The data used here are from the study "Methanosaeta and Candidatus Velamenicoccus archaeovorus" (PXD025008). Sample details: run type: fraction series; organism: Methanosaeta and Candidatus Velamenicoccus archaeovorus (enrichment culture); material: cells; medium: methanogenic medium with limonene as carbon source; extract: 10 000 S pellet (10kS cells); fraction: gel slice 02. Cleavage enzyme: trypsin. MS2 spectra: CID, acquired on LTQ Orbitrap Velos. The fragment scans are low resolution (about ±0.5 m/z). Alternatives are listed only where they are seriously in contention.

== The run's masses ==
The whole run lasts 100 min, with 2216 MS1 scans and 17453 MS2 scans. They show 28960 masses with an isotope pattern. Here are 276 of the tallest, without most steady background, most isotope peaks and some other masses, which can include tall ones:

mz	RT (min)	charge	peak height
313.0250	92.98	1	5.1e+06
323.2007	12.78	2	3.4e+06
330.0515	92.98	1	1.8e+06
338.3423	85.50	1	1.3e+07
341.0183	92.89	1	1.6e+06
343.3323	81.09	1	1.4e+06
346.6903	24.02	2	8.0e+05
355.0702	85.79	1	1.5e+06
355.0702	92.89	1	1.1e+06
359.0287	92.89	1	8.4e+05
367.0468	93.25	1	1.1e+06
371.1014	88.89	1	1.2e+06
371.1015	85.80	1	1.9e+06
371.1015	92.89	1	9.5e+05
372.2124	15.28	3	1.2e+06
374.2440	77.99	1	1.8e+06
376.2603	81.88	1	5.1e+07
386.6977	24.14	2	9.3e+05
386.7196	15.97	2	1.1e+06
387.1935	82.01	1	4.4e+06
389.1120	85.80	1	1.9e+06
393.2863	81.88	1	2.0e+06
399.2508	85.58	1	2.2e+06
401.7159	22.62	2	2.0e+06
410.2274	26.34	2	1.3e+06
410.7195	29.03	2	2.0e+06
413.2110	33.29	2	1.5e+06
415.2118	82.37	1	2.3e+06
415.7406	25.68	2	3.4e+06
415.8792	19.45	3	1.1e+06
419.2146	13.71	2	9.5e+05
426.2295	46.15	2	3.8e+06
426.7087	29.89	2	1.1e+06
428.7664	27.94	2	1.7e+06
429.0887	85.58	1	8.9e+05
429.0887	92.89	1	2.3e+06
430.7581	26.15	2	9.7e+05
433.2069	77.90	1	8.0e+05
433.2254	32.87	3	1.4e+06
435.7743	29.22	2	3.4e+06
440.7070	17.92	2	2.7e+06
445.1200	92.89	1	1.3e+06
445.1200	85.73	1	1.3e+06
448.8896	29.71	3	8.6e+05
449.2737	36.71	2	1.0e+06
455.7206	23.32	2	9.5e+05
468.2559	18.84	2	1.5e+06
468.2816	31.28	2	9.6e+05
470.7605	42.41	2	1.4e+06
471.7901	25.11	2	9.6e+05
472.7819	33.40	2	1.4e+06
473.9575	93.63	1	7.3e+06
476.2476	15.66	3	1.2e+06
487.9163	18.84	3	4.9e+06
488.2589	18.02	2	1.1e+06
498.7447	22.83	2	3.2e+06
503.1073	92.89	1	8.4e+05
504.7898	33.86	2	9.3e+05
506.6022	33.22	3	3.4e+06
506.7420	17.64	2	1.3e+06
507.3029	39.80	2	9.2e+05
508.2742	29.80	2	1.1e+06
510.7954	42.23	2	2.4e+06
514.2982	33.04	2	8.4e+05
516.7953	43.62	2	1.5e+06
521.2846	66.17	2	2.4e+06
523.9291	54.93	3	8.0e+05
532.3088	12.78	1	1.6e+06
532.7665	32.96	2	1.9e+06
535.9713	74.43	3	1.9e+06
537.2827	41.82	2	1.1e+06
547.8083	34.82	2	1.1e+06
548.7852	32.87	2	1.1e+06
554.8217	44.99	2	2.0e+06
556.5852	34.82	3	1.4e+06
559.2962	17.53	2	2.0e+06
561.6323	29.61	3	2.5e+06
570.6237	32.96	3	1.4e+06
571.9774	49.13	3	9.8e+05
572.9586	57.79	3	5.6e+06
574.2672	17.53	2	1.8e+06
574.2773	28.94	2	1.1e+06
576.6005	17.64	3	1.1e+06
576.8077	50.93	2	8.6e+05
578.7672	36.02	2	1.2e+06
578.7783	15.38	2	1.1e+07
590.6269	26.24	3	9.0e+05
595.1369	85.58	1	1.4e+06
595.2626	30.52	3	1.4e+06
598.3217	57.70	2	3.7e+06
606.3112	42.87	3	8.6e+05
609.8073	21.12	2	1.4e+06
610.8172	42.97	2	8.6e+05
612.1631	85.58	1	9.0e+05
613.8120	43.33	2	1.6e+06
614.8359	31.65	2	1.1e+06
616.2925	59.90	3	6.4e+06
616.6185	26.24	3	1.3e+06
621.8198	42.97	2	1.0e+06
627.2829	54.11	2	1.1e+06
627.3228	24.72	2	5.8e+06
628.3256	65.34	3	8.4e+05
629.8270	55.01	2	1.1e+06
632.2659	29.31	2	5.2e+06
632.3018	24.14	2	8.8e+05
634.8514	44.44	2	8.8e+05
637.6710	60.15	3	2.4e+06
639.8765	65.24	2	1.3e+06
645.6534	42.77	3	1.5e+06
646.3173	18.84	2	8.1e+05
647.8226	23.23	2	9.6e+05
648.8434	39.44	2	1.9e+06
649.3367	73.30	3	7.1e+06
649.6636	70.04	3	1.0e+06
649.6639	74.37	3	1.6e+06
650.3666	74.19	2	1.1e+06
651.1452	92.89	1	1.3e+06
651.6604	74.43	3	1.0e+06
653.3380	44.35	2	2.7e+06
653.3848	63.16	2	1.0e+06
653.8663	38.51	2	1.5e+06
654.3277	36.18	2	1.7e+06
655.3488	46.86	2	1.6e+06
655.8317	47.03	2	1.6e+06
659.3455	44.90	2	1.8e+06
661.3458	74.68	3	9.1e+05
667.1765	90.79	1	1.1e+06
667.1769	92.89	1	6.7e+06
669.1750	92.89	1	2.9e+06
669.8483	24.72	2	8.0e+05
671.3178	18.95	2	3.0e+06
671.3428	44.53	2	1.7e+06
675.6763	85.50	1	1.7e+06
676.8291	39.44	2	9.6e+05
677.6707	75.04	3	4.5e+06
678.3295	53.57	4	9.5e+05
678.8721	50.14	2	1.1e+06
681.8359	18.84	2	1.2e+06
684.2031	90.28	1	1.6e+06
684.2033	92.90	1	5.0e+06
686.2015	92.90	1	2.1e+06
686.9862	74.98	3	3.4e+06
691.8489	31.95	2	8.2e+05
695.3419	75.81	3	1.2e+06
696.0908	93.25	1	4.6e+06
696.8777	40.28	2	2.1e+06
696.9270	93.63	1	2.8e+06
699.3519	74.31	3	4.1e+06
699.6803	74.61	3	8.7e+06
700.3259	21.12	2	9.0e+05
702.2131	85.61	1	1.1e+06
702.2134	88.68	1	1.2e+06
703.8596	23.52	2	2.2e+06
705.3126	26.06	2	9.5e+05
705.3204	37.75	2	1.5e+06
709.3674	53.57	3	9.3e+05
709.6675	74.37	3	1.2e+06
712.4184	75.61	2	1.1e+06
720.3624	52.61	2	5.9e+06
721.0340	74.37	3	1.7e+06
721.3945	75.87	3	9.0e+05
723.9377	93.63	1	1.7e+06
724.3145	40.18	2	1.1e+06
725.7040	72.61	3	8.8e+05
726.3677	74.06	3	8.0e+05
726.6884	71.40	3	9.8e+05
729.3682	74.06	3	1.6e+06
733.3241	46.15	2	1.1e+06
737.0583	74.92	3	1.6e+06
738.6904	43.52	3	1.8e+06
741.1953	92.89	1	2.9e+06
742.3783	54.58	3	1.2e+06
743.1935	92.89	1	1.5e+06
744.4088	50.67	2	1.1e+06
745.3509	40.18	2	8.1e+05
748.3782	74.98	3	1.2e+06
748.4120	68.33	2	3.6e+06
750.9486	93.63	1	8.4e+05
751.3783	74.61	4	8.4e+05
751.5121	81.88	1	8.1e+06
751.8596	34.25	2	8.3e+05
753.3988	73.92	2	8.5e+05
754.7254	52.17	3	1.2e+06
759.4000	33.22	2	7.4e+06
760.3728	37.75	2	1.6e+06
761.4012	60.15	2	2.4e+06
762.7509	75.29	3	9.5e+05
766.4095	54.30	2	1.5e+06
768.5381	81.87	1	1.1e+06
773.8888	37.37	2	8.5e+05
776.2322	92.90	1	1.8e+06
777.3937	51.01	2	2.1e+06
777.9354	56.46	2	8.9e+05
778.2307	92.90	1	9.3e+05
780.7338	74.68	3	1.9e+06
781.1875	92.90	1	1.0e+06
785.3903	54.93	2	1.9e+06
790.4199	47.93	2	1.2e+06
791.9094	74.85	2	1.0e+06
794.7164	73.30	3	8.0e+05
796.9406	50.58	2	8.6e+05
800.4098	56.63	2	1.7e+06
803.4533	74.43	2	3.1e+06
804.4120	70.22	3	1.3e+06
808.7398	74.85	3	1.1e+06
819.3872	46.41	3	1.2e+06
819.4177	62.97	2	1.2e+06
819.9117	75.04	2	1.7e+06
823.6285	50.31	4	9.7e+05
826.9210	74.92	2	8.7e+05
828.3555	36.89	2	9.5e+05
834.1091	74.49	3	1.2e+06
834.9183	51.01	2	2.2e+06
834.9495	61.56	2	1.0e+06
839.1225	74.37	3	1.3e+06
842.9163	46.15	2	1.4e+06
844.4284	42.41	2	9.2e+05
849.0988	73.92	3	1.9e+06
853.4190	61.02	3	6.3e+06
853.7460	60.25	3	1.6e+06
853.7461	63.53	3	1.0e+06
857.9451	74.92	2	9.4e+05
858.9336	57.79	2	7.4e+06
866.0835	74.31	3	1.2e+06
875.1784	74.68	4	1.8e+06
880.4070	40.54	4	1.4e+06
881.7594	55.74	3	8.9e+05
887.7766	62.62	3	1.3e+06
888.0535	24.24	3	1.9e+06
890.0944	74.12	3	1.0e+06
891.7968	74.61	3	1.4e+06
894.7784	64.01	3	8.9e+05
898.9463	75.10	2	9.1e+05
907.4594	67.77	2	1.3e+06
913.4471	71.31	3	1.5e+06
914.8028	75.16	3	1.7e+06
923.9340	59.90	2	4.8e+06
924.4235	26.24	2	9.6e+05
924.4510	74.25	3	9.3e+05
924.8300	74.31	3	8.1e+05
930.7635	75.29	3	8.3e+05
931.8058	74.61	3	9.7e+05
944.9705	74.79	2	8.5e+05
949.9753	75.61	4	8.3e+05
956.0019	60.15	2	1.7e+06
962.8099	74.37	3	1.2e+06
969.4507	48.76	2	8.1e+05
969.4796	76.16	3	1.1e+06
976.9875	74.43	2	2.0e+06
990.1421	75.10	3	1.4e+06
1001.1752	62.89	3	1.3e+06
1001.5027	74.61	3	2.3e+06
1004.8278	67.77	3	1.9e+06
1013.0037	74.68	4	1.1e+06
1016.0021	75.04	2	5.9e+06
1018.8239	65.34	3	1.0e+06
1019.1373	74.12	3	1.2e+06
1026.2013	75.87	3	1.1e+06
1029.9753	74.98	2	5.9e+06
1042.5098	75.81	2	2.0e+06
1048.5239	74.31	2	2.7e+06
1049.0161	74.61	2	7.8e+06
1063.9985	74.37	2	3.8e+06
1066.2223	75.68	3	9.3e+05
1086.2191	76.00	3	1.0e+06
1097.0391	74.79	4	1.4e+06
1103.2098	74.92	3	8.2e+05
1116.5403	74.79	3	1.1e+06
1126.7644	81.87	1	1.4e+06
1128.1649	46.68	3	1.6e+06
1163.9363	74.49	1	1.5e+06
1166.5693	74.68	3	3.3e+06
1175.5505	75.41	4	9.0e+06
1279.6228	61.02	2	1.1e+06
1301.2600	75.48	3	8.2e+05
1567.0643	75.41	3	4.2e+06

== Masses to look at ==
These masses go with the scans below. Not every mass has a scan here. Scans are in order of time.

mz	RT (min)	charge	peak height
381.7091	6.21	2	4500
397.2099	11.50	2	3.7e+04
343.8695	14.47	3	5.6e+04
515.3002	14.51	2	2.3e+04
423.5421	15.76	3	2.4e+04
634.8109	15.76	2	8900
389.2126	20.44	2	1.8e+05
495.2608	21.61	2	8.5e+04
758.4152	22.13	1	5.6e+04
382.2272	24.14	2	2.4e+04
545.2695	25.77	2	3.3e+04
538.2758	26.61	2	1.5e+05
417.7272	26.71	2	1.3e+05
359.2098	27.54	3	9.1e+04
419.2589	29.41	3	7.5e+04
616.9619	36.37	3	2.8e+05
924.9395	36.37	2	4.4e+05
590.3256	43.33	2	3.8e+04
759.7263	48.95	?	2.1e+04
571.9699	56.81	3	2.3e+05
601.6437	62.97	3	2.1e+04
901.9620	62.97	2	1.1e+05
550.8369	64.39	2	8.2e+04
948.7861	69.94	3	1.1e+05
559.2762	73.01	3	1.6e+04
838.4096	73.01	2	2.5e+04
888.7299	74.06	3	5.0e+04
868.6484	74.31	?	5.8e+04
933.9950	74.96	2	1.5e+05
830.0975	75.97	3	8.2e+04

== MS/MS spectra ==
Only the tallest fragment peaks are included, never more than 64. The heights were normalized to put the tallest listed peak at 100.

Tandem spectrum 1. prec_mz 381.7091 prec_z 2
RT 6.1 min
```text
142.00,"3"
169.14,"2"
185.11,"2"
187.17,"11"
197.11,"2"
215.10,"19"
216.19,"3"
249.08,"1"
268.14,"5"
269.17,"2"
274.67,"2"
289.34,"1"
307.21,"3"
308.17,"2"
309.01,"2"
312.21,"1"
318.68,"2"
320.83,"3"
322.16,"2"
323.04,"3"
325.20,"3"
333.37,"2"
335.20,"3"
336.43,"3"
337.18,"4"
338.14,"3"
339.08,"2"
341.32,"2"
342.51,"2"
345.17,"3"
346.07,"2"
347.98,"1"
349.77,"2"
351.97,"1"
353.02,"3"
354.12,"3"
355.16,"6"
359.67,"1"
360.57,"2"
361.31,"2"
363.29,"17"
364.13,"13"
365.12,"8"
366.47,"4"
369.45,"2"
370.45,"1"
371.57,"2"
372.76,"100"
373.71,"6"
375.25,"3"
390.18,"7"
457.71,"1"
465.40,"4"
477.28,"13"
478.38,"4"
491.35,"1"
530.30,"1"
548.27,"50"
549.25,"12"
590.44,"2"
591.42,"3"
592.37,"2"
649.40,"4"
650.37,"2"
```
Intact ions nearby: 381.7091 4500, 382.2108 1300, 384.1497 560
Peak annotations:
- 390.18: y4
- 477.28: y5
- 548.27: y6
- 649.40: y7
- 215.10: b2
- 197.11: b2-H2O
- 268.14: b3-H2O
- 355.16: b4-H2O
- 187.17: a2
- 345.17: a4
- 372.76: p-H2O^2
- 478.38: y5+i
- 549.25: y6+i
- 650.37: y7+i
Top hit: LTASGGTR [0.90]

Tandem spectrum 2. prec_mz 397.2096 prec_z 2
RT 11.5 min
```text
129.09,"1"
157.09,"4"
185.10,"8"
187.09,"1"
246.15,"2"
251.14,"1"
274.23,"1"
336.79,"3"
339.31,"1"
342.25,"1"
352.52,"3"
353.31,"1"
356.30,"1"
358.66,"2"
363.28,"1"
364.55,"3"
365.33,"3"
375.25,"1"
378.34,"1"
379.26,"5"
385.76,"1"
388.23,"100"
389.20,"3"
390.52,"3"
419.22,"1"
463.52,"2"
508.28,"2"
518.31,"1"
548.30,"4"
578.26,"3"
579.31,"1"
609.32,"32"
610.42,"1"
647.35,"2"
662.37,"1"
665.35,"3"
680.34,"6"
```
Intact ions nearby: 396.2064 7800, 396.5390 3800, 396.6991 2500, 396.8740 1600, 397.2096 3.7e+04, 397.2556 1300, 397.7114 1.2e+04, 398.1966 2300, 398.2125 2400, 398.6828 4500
Peak annotations:
- 246.15: y2
- 609.32: y5
- 680.34: y6
- 185.10: b2
- 548.30: b5
- 157.09: a2
- 388.23: p-H2O^2
- 610.42: y5+i
Top hit: IATDM(ox)VK [0.99]

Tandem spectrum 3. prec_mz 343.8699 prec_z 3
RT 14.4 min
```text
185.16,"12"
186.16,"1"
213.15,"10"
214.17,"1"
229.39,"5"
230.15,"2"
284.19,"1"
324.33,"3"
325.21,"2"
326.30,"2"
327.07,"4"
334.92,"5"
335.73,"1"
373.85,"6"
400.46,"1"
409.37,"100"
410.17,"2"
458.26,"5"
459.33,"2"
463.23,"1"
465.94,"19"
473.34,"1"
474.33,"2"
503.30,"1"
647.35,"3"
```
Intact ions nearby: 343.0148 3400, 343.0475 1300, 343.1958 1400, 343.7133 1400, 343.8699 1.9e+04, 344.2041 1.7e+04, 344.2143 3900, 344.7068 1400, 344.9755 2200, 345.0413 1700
Peak annotations:
- 647.35: y6
- 324.33: y6^2
- 373.85: y7^2
- 409.37: y8^2
- 465.94: y9^2
- 213.15: b2
- 458.26: y4-NH3
- 185.16: a2
- 459.33: y4-NH3+i
Top hit: VLAVGDEAKK [0.90]

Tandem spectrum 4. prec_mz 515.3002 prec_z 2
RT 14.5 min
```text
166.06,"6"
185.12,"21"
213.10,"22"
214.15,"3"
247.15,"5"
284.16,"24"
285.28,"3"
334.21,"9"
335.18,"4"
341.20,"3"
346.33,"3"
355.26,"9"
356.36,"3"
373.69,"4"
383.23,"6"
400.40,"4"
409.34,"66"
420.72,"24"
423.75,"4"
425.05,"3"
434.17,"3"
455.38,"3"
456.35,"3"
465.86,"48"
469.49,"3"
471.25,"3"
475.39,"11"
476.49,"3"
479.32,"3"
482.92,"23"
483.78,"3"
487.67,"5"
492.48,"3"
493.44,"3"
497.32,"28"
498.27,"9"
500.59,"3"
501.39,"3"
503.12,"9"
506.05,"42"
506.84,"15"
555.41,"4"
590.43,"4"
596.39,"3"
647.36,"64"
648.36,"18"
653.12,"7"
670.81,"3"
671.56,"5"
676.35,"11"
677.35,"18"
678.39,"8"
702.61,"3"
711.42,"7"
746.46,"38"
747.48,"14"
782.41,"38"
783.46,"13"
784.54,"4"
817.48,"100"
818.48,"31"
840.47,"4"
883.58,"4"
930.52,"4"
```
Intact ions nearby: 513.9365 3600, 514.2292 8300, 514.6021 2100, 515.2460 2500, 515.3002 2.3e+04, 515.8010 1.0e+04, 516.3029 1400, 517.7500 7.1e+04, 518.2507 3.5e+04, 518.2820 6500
Same neutral mass as scan 3, at another charge and at about the same time. Shared peaks include that scan's b2, y6, y7^2, y8^2 and y9^2.
Peak annotations:
- 346.33: y3
- 475.39: y4
- 590.43: y5
- 647.36: y6
- 746.46: y7
- 373.69: y7^2
- 817.48: y8
- 409.34: y8^2
- 930.52: y9
- 465.86: y9^2
- 213.10: b2
- 284.16: b3
- 383.23: b4
- 555.41: b6
- 883.58: b9
- 185.12: a2
- 355.26: a4
- 506.05: p-H2O^2
- 476.49: y4+i
- 648.36: y6+i
- 747.48: y7+i
- 818.48: y8+i
Top hit: VLAVGDEAKK [0.99]

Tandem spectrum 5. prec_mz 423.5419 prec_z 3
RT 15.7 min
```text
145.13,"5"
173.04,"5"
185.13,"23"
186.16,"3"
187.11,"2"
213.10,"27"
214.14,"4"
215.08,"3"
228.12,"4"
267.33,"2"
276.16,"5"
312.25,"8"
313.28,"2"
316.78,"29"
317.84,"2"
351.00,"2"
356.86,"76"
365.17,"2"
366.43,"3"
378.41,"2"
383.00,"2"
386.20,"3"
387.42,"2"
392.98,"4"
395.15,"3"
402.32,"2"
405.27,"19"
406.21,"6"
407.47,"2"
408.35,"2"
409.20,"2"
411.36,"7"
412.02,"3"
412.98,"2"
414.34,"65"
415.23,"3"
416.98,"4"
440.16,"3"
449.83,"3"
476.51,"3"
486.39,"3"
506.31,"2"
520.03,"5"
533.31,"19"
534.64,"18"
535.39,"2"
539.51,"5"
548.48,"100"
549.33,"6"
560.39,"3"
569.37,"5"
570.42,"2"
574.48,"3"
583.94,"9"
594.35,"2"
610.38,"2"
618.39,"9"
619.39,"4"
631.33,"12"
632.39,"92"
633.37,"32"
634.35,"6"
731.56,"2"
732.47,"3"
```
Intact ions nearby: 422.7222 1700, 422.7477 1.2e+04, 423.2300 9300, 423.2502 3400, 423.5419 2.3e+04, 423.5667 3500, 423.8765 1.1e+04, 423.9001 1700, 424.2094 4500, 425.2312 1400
Peak annotations:
- 386.20: y7^2
- 486.39: y9^2
- 534.64: y10^2
- 356.86: y10^3
- 569.37: b6
- 173.04: a2
- 570.42: b6+i
Top hit: EAPEAAESISHK [0.90]

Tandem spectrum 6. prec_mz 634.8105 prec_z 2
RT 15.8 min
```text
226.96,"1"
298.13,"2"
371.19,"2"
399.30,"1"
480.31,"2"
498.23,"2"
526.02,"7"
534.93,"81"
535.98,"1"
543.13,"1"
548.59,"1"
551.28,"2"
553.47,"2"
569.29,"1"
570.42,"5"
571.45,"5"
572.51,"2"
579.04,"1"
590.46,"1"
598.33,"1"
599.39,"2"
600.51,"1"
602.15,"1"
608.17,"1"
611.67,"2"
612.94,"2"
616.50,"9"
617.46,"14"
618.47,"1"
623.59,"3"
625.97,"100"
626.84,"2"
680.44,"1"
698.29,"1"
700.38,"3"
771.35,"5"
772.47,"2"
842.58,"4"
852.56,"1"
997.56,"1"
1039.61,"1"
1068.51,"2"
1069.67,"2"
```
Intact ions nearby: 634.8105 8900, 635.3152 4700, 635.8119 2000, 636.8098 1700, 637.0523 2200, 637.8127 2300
Peak annotations:
- 700.38: y6
- 771.35: y7
- 842.58: y8
- 534.93: y10^2
- 570.42: y11^2
- 498.23: b5
- 569.29: b6
- 526.02: y10-H2O^2
- 480.31: b5-H2O
- 625.97: p-H2O^2
- 772.47: y7+i
Top hit: EAPEAAESISHK [0.99]

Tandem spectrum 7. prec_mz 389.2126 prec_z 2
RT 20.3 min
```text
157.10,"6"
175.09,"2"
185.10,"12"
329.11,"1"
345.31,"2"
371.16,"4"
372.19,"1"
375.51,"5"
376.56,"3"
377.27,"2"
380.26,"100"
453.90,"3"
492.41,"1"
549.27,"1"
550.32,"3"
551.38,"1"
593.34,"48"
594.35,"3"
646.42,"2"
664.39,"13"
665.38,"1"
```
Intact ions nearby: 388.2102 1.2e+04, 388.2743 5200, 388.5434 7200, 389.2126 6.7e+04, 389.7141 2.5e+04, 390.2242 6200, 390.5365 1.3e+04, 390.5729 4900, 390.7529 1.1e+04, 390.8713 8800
Against scan 2, this peptide measures about 15.99 Da lighter. Recurring here: that scan's b2. Shifted by that mass: that scan's y5 to 593.34, y6 to 664.39.
Peak annotations:
- 377.27: y3
- 593.34: y5
- 664.39: y6
- 185.10: b2
- 157.10: a2
- 380.26: p-H2O^2
- 594.35: y5+i
- 665.38: y6+i
Top hit: IATDMVK [0.99]

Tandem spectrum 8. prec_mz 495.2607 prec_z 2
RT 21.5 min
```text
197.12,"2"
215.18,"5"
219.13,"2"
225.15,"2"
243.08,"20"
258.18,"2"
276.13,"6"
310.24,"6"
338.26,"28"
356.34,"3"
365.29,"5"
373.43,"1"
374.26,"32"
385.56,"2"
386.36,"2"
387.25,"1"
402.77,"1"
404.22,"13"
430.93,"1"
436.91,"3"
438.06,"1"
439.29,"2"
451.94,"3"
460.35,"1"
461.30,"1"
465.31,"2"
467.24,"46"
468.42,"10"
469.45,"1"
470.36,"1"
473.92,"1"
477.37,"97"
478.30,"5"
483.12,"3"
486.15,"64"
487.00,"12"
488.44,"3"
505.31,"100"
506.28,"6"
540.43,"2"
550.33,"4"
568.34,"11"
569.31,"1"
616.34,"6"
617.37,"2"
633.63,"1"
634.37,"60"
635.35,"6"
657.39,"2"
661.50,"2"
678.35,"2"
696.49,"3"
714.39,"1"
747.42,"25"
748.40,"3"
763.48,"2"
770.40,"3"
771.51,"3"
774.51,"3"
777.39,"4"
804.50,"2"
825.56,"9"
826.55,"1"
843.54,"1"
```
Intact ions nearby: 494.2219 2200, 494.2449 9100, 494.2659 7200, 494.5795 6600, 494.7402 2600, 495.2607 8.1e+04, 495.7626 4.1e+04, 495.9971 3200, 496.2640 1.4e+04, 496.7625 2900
Peak annotations:
- 276.13: y2
- 404.22: y3
- 505.31: y4
- 634.37: y5
- 747.42: y6
- 374.26: y6^2
- 243.08: b2
- 356.34: b3
- 258.18: y2-H2O
- 616.34: y5-H2O
- 225.15: b2-H2O
- 338.26: b3-H2O
- 467.24: b4-H2O
- 568.34: b5-H2O
- 696.49: b6-H2O
- 215.18: a2
- 486.15: p-H2O^2
- 468.42: b4-H2O+i
- 506.28: y4+i
- 569.31: b5-H2O+i
- 635.35: y5+i
- 748.40: y6+i
Top hit: ELLETQEK [0.99]

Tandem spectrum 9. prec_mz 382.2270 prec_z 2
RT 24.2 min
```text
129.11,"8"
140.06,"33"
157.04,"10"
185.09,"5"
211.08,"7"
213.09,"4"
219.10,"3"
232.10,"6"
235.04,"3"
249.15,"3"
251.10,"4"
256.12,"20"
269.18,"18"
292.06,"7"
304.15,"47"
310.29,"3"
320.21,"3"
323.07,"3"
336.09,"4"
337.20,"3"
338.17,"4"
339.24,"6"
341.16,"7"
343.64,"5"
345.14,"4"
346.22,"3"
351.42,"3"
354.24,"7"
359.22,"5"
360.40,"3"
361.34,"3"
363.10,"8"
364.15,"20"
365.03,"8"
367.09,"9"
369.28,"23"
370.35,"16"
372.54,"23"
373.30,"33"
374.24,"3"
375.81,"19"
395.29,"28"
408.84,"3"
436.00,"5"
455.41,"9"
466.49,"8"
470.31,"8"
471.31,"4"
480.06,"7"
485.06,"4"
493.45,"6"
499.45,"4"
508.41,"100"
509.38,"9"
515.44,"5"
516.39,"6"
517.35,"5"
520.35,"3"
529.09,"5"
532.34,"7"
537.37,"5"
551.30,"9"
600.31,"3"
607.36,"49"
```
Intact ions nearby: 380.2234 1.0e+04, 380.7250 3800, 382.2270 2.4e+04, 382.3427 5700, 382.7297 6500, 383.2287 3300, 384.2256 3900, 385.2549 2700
Peak annotations:
- 232.10: y2
- 395.29: y3
- 508.41: y4
- 607.36: y5
- 304.15: y5^2
- 157.04: b2
- 256.12: b3
- 369.28: b4
- 532.34: b5
- 129.11: a2
- 373.30: p-H2O^2
- 509.38: y4+i
Top hit: GVVIYGR [0.95]

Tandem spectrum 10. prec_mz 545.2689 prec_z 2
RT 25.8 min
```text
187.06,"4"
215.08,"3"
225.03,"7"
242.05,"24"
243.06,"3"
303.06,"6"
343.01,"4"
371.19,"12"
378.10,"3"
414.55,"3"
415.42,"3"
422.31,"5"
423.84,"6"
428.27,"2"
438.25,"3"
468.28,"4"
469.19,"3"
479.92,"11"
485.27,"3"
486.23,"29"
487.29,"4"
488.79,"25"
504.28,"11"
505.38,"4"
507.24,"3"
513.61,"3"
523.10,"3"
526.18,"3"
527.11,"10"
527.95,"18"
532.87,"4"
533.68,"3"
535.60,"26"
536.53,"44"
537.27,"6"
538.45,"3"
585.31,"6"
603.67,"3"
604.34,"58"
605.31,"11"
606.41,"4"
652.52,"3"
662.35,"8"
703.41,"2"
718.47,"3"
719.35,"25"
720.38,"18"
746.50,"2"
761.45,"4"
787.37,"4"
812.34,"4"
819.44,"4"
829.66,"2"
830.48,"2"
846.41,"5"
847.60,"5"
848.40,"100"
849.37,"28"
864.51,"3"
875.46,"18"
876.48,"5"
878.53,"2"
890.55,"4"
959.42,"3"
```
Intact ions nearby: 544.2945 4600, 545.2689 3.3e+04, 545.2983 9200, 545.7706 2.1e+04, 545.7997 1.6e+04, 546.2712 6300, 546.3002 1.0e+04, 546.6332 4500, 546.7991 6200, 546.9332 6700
Peak annotations:
- 507.24: y5
- 604.34: y6
- 719.35: y7
- 848.40: y8
- 488.79: y9^2
- 242.05: b2
- 371.19: b3
- 486.23: b4
- 787.37: b7
- 830.48: y8-H2O
- 959.42: y9-NH3
- 479.92: y9-H2O^2
- 225.03: b2-NH3
- 468.28: b4-H2O
- 536.53: p-H2O^2
- 487.29: b4+i
- 605.31: y6+i
- 849.37: y8+i
Top hit: IQEDPGFGAR [0.99]

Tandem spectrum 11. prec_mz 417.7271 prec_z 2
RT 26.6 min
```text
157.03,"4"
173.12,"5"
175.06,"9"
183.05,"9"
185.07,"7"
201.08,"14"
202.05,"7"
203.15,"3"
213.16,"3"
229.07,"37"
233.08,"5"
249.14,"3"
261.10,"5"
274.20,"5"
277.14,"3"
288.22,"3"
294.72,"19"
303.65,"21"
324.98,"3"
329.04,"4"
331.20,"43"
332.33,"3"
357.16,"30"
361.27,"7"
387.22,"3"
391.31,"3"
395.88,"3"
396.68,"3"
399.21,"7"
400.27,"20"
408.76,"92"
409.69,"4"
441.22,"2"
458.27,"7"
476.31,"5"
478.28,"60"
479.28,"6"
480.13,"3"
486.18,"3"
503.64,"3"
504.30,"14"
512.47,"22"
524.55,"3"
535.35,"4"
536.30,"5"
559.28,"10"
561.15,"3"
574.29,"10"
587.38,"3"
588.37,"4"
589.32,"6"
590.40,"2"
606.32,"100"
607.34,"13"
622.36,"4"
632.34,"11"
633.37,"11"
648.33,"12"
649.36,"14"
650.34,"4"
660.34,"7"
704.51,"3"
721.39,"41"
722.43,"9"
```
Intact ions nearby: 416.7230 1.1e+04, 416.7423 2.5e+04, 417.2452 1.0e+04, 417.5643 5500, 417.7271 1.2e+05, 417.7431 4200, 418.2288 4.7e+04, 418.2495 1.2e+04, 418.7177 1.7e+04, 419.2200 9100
Peak annotations:
- 175.06: y1
- 274.20: y2
- 331.20: y3
- 478.28: y4
- 606.32: y5
- 303.65: y5^2
- 721.39: y6
- 229.07: b2
- 357.16: b3
- 504.30: b4
- 660.34: b6
- 589.32: y5-NH3
- 486.18: b4-H2O
- 201.08: a2
- 632.34: a6
- 408.76: p-H2O^2
- 479.28: y4+i
- 590.40: y5-NH3+i
- 607.34: y5+i
- 722.43: y6+i
Top hit: IDQFGVR [0.99]

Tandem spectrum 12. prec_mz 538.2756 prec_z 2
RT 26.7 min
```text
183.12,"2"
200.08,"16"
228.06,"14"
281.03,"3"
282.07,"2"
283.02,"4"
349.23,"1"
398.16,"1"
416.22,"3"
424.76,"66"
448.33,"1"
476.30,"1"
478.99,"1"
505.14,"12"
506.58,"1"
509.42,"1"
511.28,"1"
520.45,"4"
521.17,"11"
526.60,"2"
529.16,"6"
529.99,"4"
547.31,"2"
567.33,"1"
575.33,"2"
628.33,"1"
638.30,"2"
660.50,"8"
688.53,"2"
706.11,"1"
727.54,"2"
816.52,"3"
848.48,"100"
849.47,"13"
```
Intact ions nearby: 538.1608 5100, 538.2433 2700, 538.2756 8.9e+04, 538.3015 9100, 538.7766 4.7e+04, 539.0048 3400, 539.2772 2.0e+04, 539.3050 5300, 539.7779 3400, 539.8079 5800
Peak annotations:
- 638.30: y6
- 848.48: y8
- 424.76: y8^2
- 228.06: b2
- 200.08: a2
- 529.16: p-H2O^2
- 849.47: y8+i
Top hit: NIPLADASM(ox)K [0.90]

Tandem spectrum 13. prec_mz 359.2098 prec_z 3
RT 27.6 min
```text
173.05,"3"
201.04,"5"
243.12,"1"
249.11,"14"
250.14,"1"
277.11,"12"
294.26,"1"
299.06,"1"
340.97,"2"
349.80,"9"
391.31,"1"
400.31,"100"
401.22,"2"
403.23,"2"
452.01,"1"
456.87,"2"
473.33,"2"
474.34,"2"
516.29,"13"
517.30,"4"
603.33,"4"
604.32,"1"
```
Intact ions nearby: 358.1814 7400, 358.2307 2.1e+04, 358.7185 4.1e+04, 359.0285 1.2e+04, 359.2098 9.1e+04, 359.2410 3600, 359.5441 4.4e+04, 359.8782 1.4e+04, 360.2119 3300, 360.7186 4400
Peak annotations:
- 400.31: y8^2
- 277.11: b2
- 249.11: a2
Top hit: YLPDLAAGKK [0.99]

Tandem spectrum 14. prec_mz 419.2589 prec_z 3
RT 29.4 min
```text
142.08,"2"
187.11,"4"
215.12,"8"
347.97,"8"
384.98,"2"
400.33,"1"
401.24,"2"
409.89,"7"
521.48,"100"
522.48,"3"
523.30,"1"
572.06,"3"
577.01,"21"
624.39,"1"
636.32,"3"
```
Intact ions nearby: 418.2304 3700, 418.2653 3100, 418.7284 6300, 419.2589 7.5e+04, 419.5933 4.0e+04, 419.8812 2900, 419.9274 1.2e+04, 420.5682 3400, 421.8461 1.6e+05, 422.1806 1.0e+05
Peak annotations:
- 521.48: y9^2
- 347.97: y9^3
- 572.06: y10^2
- 215.12: b2
- 187.11: a2
Top hit: LTPVLLEQSKK [0.60]

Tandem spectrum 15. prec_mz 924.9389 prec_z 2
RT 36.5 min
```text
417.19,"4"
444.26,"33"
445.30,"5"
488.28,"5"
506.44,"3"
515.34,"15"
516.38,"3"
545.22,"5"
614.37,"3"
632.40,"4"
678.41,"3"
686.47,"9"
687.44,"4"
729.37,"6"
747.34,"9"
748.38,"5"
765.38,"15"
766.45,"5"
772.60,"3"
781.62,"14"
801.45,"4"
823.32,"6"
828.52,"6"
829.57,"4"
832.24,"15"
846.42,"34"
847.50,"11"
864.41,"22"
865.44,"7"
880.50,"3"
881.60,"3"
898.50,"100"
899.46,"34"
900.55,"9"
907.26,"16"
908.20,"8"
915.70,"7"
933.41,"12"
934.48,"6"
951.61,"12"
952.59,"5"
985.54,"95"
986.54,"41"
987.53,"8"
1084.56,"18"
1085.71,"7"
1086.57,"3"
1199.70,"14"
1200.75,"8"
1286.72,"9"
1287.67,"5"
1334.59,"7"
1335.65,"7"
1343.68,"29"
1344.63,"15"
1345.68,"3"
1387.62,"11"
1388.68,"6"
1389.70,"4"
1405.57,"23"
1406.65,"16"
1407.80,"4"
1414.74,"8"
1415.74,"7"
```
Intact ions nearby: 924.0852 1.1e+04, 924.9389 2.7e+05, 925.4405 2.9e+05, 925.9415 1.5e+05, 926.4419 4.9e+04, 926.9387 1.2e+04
Peak annotations:
- 444.26: y4
- 515.34: y5
- 686.47: y7
- 801.45: y8
- 898.50: y9
- 985.54: y10
- 1084.56: y11
- 1199.70: y12
- 1286.72: y13
- 1343.68: y14
- 1414.74: y15
- 781.62: y16^2
- 832.24: y17^2
- 506.44: b5
- 765.38: b8
- 864.41: b9
- 951.61: b10
- 1334.59: b14
- 1405.57: b15
- 880.50: y9-H2O
- 417.19: b4-H2O
- 488.28: b5-H2O
- 632.40: b7-H2O
- 747.34: b8-H2O
- 846.42: b9-H2O
- 933.41: b10-H2O
- 1387.62: b15-H2O
- 445.30: y4+i
- 516.38: y5+i
- 687.44: y7+i
- 766.45: b8+i
- 847.50: b9-H2O+i
- 865.44: b9+i
- 899.46: y9+i
- 934.48: b10-H2O+i
- 952.59: b10+i
- 986.54: y10+i
- 1085.71: y11+i
- 1200.75: y12+i
- 1287.67: y13+i
- 1335.65: b14+i
- 1344.63: y14+i
- 1406.65: b15+i
- 1415.74: y15+i
Top hit: SVTFAGSDVSPDGNAPTAR [0.99]

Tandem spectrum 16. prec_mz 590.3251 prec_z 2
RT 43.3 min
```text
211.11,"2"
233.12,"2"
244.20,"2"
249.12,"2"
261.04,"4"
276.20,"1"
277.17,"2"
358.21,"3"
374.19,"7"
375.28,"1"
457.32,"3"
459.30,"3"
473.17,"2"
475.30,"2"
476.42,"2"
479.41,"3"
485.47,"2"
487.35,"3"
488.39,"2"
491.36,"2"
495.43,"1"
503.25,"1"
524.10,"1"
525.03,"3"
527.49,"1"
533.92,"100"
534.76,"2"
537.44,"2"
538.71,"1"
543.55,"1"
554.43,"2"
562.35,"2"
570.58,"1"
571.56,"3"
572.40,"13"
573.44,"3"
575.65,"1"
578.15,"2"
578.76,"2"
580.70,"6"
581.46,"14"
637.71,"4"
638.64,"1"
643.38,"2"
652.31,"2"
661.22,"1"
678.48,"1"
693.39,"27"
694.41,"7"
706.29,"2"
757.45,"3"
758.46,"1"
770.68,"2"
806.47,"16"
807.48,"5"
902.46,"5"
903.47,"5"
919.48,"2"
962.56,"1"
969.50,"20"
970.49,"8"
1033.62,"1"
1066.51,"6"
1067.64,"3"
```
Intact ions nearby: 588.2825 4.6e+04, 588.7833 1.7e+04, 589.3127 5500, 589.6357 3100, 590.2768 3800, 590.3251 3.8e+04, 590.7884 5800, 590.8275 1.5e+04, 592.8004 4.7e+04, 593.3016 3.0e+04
Peak annotations:
- 491.36: y5
- 693.39: y7
- 806.47: y8
- 969.50: y9
- 485.47: y9^2
- 1066.51: y10
- 533.92: y10^2
- 374.19: b3
- 487.35: b4
- 459.30: a4
- 581.46: p-H2O^2
- 375.28: b3+i
- 694.41: y7+i
- 807.48: y8+i
- 970.49: y9+i
- 1067.64: y10+i
Top hit: IPYITTMAAAK [0.99]

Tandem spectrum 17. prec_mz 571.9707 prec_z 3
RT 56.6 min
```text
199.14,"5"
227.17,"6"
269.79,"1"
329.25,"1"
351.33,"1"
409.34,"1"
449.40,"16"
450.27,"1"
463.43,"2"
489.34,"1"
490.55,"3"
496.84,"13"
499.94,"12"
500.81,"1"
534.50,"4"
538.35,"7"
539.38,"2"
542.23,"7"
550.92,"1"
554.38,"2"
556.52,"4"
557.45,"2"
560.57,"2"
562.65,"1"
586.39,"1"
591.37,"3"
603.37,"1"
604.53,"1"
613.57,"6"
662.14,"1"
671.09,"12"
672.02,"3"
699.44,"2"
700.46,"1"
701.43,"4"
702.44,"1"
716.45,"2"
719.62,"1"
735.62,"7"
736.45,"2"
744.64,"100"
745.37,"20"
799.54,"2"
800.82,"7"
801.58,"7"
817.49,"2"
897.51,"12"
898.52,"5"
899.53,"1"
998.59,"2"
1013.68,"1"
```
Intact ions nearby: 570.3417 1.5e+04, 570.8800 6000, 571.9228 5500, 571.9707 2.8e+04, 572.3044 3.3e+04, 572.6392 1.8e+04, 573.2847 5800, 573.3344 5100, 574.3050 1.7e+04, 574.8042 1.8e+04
Peak annotations:
- 538.35: y4
- 701.43: y5
- 897.51: y7
- 449.40: y7^2
- 998.59: y8
- 499.94: y8^2
- 556.52: y9^2
- 613.57: y10^2
- 671.09: y11^2
- 744.64: y12^2
- 496.84: y12^3
- 800.82: y13^2
- 534.50: y13^3
- 227.17: b2
- 716.45: b6
- 817.49: b7
- 735.62: y12-H2O^2
- 199.14: a2
- 539.38: y4+i
- 702.44: y5+i
- 898.52: y7+i
Top hit: ILFDNLTPVYPHER [0.99]

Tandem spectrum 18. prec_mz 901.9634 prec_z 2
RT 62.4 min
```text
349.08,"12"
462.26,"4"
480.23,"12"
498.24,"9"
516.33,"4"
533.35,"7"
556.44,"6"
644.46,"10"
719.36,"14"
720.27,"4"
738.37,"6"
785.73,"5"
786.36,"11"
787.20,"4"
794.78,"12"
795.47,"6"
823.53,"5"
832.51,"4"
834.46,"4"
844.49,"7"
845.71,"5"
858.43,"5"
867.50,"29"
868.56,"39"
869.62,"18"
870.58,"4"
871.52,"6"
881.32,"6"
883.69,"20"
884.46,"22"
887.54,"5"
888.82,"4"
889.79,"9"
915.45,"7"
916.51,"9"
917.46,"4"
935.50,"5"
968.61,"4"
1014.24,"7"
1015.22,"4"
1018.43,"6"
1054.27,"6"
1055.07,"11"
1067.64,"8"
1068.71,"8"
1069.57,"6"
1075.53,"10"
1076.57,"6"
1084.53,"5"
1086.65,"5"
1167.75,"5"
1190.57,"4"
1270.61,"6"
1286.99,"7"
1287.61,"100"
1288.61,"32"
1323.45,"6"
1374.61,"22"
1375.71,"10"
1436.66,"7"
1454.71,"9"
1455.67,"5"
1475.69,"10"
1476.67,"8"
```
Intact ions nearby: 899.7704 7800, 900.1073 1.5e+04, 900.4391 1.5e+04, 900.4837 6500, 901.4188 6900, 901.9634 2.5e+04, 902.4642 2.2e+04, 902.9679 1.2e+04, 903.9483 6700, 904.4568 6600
Peak annotations:
- 349.08: y3
- 462.26: y4
- 533.35: y5
- 719.36: y6
- 832.51: y7
- 1018.43: y9
- 1075.53: y10
- 1190.57: y11
- 1287.61: y12
- 644.46: y12^2
- 1374.61: y13
- 1475.69: y14
- 738.37: y14^2
- 794.78: y15^2
- 516.33: b5
- 1084.53: b11
- 1454.71: b14
- 498.24: b5-H2O
- 1067.64: b11-NH3
- 1436.66: b14-H2O
- 720.27: y6+i
- 1076.57: y10+i
- 1288.61: y12+i
- 1375.71: y13+i
- 1455.67: b14+i
- 1476.67: y14+i
Top hit: ITITSPN(deam)GGEIWAISDK [0.95]

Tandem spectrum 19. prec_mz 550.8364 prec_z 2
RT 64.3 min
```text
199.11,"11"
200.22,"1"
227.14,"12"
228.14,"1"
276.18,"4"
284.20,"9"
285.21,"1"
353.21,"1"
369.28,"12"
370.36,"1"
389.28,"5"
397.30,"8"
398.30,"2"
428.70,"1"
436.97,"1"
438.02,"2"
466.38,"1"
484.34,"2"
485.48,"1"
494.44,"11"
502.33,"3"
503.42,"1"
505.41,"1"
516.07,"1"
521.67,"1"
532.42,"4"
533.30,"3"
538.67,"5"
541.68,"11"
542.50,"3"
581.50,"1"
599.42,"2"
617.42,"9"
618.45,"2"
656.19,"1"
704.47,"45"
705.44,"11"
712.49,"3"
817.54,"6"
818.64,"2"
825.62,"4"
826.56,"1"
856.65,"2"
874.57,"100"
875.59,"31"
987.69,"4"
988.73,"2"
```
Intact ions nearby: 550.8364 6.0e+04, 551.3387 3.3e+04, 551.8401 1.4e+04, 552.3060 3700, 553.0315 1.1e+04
Peak annotations:
- 276.18: y2
- 389.28: y3
- 502.33: y4
- 617.42: y5
- 704.47: y6
- 817.54: y7
- 874.57: y8
- 438.02: y8^2
- 987.69: y9
- 494.44: y9^2
- 227.14: b2
- 284.20: b3
- 397.30: b4
- 712.49: b7
- 825.62: b8
- 199.11: a2
- 369.28: a4
- 541.68: p-H2O^2
- 398.30: b4+i
- 503.42: y4+i
- 618.45: y5+i
- 705.44: y6+i
- 818.64: y7+i
- 826.56: b8+i
- 875.59: y8+i
- 988.73: y9+i
Top hit: ILGLSDLITR [0.99]

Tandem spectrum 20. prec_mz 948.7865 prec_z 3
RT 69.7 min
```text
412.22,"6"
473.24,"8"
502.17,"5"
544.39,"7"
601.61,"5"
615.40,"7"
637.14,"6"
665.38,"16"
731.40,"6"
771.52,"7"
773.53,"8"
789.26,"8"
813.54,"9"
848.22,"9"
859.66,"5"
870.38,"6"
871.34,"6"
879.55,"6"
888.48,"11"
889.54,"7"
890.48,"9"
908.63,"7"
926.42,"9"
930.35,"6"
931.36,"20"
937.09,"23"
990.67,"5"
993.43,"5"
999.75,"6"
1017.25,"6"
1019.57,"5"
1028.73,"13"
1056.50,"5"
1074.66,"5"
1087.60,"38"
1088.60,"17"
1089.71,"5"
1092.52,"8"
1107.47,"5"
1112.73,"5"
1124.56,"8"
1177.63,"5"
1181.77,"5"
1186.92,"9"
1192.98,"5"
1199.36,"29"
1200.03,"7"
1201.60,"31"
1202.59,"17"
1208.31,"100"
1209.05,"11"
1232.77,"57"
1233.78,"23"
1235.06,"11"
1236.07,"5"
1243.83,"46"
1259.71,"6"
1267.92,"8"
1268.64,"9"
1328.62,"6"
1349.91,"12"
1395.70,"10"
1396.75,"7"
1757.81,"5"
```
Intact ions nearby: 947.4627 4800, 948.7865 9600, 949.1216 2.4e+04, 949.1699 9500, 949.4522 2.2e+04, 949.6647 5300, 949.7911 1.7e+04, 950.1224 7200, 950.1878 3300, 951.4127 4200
Peak annotations:
- 473.24: y3
- 1087.60: y9
- 544.39: y9^2
- 1201.60: y10
- 926.42: y16^2
- 1028.73: y18^2
- 1208.31: y21^2
- 1243.83: y22^2
- 789.26: b8
- 993.43: b10
- 1092.52: b11
- 1757.81: b17
- 879.55: b17^2
- 1186.92: b23^2
- 1267.92: b24^2
- 1349.91: b25^2
- 1019.57: y18-H2O^2
- 1199.36: y21-H2O^2
- 412.22: b5-H2O
- 771.52: b8-H2O
- 1074.66: b11-H2O
- 813.54: b16-H2O^2
- 870.38: b17-H2O^2
- 1177.63: b23-H2O^2
- 1235.06: y22-NH3^2 or y22-H2O^2
- 1088.60: y9+i
- 1202.59: y10+i
Top hit: SATVAPYVGFVYSETANPTGMEVYYK [0.90]

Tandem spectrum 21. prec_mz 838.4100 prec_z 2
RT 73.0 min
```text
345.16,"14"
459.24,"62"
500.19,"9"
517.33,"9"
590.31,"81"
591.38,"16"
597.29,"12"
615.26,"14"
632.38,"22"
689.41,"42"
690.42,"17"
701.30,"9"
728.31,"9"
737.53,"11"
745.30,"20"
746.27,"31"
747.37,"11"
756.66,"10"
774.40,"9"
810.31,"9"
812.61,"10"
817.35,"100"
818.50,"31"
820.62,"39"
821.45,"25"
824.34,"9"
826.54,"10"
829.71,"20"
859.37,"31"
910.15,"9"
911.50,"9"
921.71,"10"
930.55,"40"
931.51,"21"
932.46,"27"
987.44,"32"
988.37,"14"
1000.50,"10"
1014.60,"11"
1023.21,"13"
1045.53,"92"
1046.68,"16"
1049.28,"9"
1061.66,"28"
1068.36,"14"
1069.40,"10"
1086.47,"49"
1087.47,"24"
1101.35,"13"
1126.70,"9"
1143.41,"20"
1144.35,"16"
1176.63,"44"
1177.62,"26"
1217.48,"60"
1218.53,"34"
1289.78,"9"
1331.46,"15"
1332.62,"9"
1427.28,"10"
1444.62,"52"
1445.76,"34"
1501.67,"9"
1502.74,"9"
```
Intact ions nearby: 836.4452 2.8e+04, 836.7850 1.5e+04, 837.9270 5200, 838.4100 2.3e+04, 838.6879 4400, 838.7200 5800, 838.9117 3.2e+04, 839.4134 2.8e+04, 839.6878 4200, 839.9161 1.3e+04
Peak annotations:
- 345.16: y3
- 459.24: y4
- 590.31: y5
- 689.41: y6
- 817.35: y7
- 930.55: y8
- 1061.66: y9
- 1176.63: y10
- 1289.78: y11
- 745.30: y13^2
- 500.19: b5
- 615.26: b6
- 746.27: b7
- 859.37: b8
- 987.44: b9
- 1086.47: b10
- 1217.48: b11
- 1331.46: b12
- 1444.62: b13
- 1501.67: b14
- 597.29: b6-H2O
- 728.31: b7-H2O
- 591.38: y5+i
- 690.42: y6+i
- 747.37: b7+i
- 818.50: y7+i
- 931.51: y8+i
- 988.37: b9+i
- 1087.47: b10+i
- 1177.62: y10+i
- 1218.53: b11+i
- 1332.62: b12+i
- 1445.76: b13+i
- 1502.74: b14+i
Top hit: GEEALDMLQVMNIGR [0.99]

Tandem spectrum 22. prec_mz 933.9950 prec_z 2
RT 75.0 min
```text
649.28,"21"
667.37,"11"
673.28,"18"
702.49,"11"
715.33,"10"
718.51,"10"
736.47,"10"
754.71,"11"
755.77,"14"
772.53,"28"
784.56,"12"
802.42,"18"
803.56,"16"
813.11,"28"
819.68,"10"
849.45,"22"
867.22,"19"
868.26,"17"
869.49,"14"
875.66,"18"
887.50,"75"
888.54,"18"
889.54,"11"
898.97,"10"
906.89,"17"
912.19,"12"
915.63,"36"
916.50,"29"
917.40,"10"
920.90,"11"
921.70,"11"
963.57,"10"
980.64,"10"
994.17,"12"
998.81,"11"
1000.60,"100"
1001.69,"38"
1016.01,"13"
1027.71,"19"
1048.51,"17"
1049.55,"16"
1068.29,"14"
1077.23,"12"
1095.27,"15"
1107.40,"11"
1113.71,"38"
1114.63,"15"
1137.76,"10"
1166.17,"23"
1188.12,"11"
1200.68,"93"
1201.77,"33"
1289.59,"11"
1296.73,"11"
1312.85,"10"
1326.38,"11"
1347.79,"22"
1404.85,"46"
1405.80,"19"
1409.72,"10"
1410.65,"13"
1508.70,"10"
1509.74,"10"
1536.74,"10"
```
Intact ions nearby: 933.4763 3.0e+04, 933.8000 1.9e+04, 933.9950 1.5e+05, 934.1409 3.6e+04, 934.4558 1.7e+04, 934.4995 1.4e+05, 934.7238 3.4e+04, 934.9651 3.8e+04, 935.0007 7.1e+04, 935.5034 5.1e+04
Peak annotations:
- 673.28: y6
- 772.53: y7
- 887.50: y8
- 1000.60: y9
- 1113.71: y10
- 1200.68: y11
- 1347.79: y12
- 1404.85: y13
- 784.56: y14^2
- 813.11: y15^2
- 667.37: b6
- 980.64: b9
- 1536.74: b14
- 649.28: b6-H2O
- 849.45: b8-H2O
- 888.54: y8+i
- 1001.69: y9+i
- 1114.63: y10+i
- 1201.77: y11+i
- 1405.80: y13+i
Top hit: LEGYGFSILDVQDVLAK [0.99]

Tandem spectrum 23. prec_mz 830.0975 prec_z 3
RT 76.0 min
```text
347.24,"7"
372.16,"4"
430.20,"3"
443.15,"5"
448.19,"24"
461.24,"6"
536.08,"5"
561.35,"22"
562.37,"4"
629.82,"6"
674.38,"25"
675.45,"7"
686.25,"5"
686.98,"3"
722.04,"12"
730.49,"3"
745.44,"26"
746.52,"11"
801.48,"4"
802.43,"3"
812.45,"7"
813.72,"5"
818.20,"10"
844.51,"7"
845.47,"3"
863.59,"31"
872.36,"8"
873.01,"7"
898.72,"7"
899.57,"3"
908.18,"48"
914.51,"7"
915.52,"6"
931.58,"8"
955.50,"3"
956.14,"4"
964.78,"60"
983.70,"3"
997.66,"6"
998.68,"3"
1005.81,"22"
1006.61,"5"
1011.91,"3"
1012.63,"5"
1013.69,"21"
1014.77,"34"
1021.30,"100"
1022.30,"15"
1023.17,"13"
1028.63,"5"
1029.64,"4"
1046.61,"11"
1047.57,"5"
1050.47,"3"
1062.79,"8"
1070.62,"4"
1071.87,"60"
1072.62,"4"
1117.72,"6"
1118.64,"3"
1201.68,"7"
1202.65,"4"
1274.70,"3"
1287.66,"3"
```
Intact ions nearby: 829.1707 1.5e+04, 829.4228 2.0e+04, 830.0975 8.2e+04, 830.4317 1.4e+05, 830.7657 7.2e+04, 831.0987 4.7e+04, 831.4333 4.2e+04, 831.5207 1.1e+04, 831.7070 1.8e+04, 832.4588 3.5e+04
Peak annotations:
- 347.24: y3
- 448.19: y4
- 561.35: y5
- 674.38: y6
- 745.44: y7
- 931.58: y9
- 1046.61: y10
- 1117.72: y11
- 1287.66: y13
- 1014.77: y21^2
- 461.24: b4
- 730.49: b7
- 801.48: b8
- 1013.69: b10
- 1070.62: b11
- 1201.68: b12
- 629.82: b13^2
- 722.04: b15^2
- 872.36: b18^2
- 908.18: b19^2
- 964.78: b20^2
- 1021.30: b21^2
- 1071.87: b22^2
- 1028.63: y10-H2O
- 1005.81: y21-H2O^2
- 863.59: b18-H2O^2
- 955.50: b20-H2O^2
- 1062.79: b22-H2O^2
- 562.37: y5+i
- 675.45: y6+i
- 746.52: y7+i
- 1047.57: y10+i
- 1118.64: y11+i
- 1202.65: b12+i
Top hit: EM(ox)LAPTAAIVGMGLADSVALITDGR [0.99]

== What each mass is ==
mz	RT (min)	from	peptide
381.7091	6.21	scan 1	LTASGGTR
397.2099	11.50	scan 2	IATDM(ox)VK
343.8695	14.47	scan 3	VLAVGDEAKK
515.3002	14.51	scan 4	VLAVGDEAKK
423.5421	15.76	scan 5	EAPEAAESISHK
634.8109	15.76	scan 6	EAPEAAESISHK
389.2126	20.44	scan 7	IATDMVK
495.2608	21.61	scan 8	ELLETQEK
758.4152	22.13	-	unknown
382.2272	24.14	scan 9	GVVIYGR
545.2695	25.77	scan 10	IQEDPGFGAR
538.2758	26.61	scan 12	NIPLADASM(ox)K
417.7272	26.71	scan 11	IDQFGVR
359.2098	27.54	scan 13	YLPDLAAGKK
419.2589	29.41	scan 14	LTPVLLEQSKK (uncertain)
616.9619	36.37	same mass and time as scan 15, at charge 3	SVTFAGSDVSPDGNAPTAR
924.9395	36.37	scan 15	SVTFAGSDVSPDGNAPTAR
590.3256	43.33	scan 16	IPYITTMAAAK
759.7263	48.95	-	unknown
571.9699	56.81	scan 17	ILFDNLTPVYPHER
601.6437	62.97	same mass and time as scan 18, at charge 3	ITITSPN(deam)GGEIWAISDK
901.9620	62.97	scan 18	ITITSPN(deam)GGEIWAISDK
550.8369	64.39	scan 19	ILGLSDLITR
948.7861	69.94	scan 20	SATVAPYVGFVYSETANPTGMEVYYK
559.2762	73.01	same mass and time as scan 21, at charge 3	GEEALDMLQVMNIGR
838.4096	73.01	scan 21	GEEALDMLQVMNIGR
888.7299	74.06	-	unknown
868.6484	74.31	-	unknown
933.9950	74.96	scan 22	LEGYGFSILDVQDVLAK
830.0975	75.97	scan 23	EM(ox)LAPTAAIVGMGLADSVALITDGR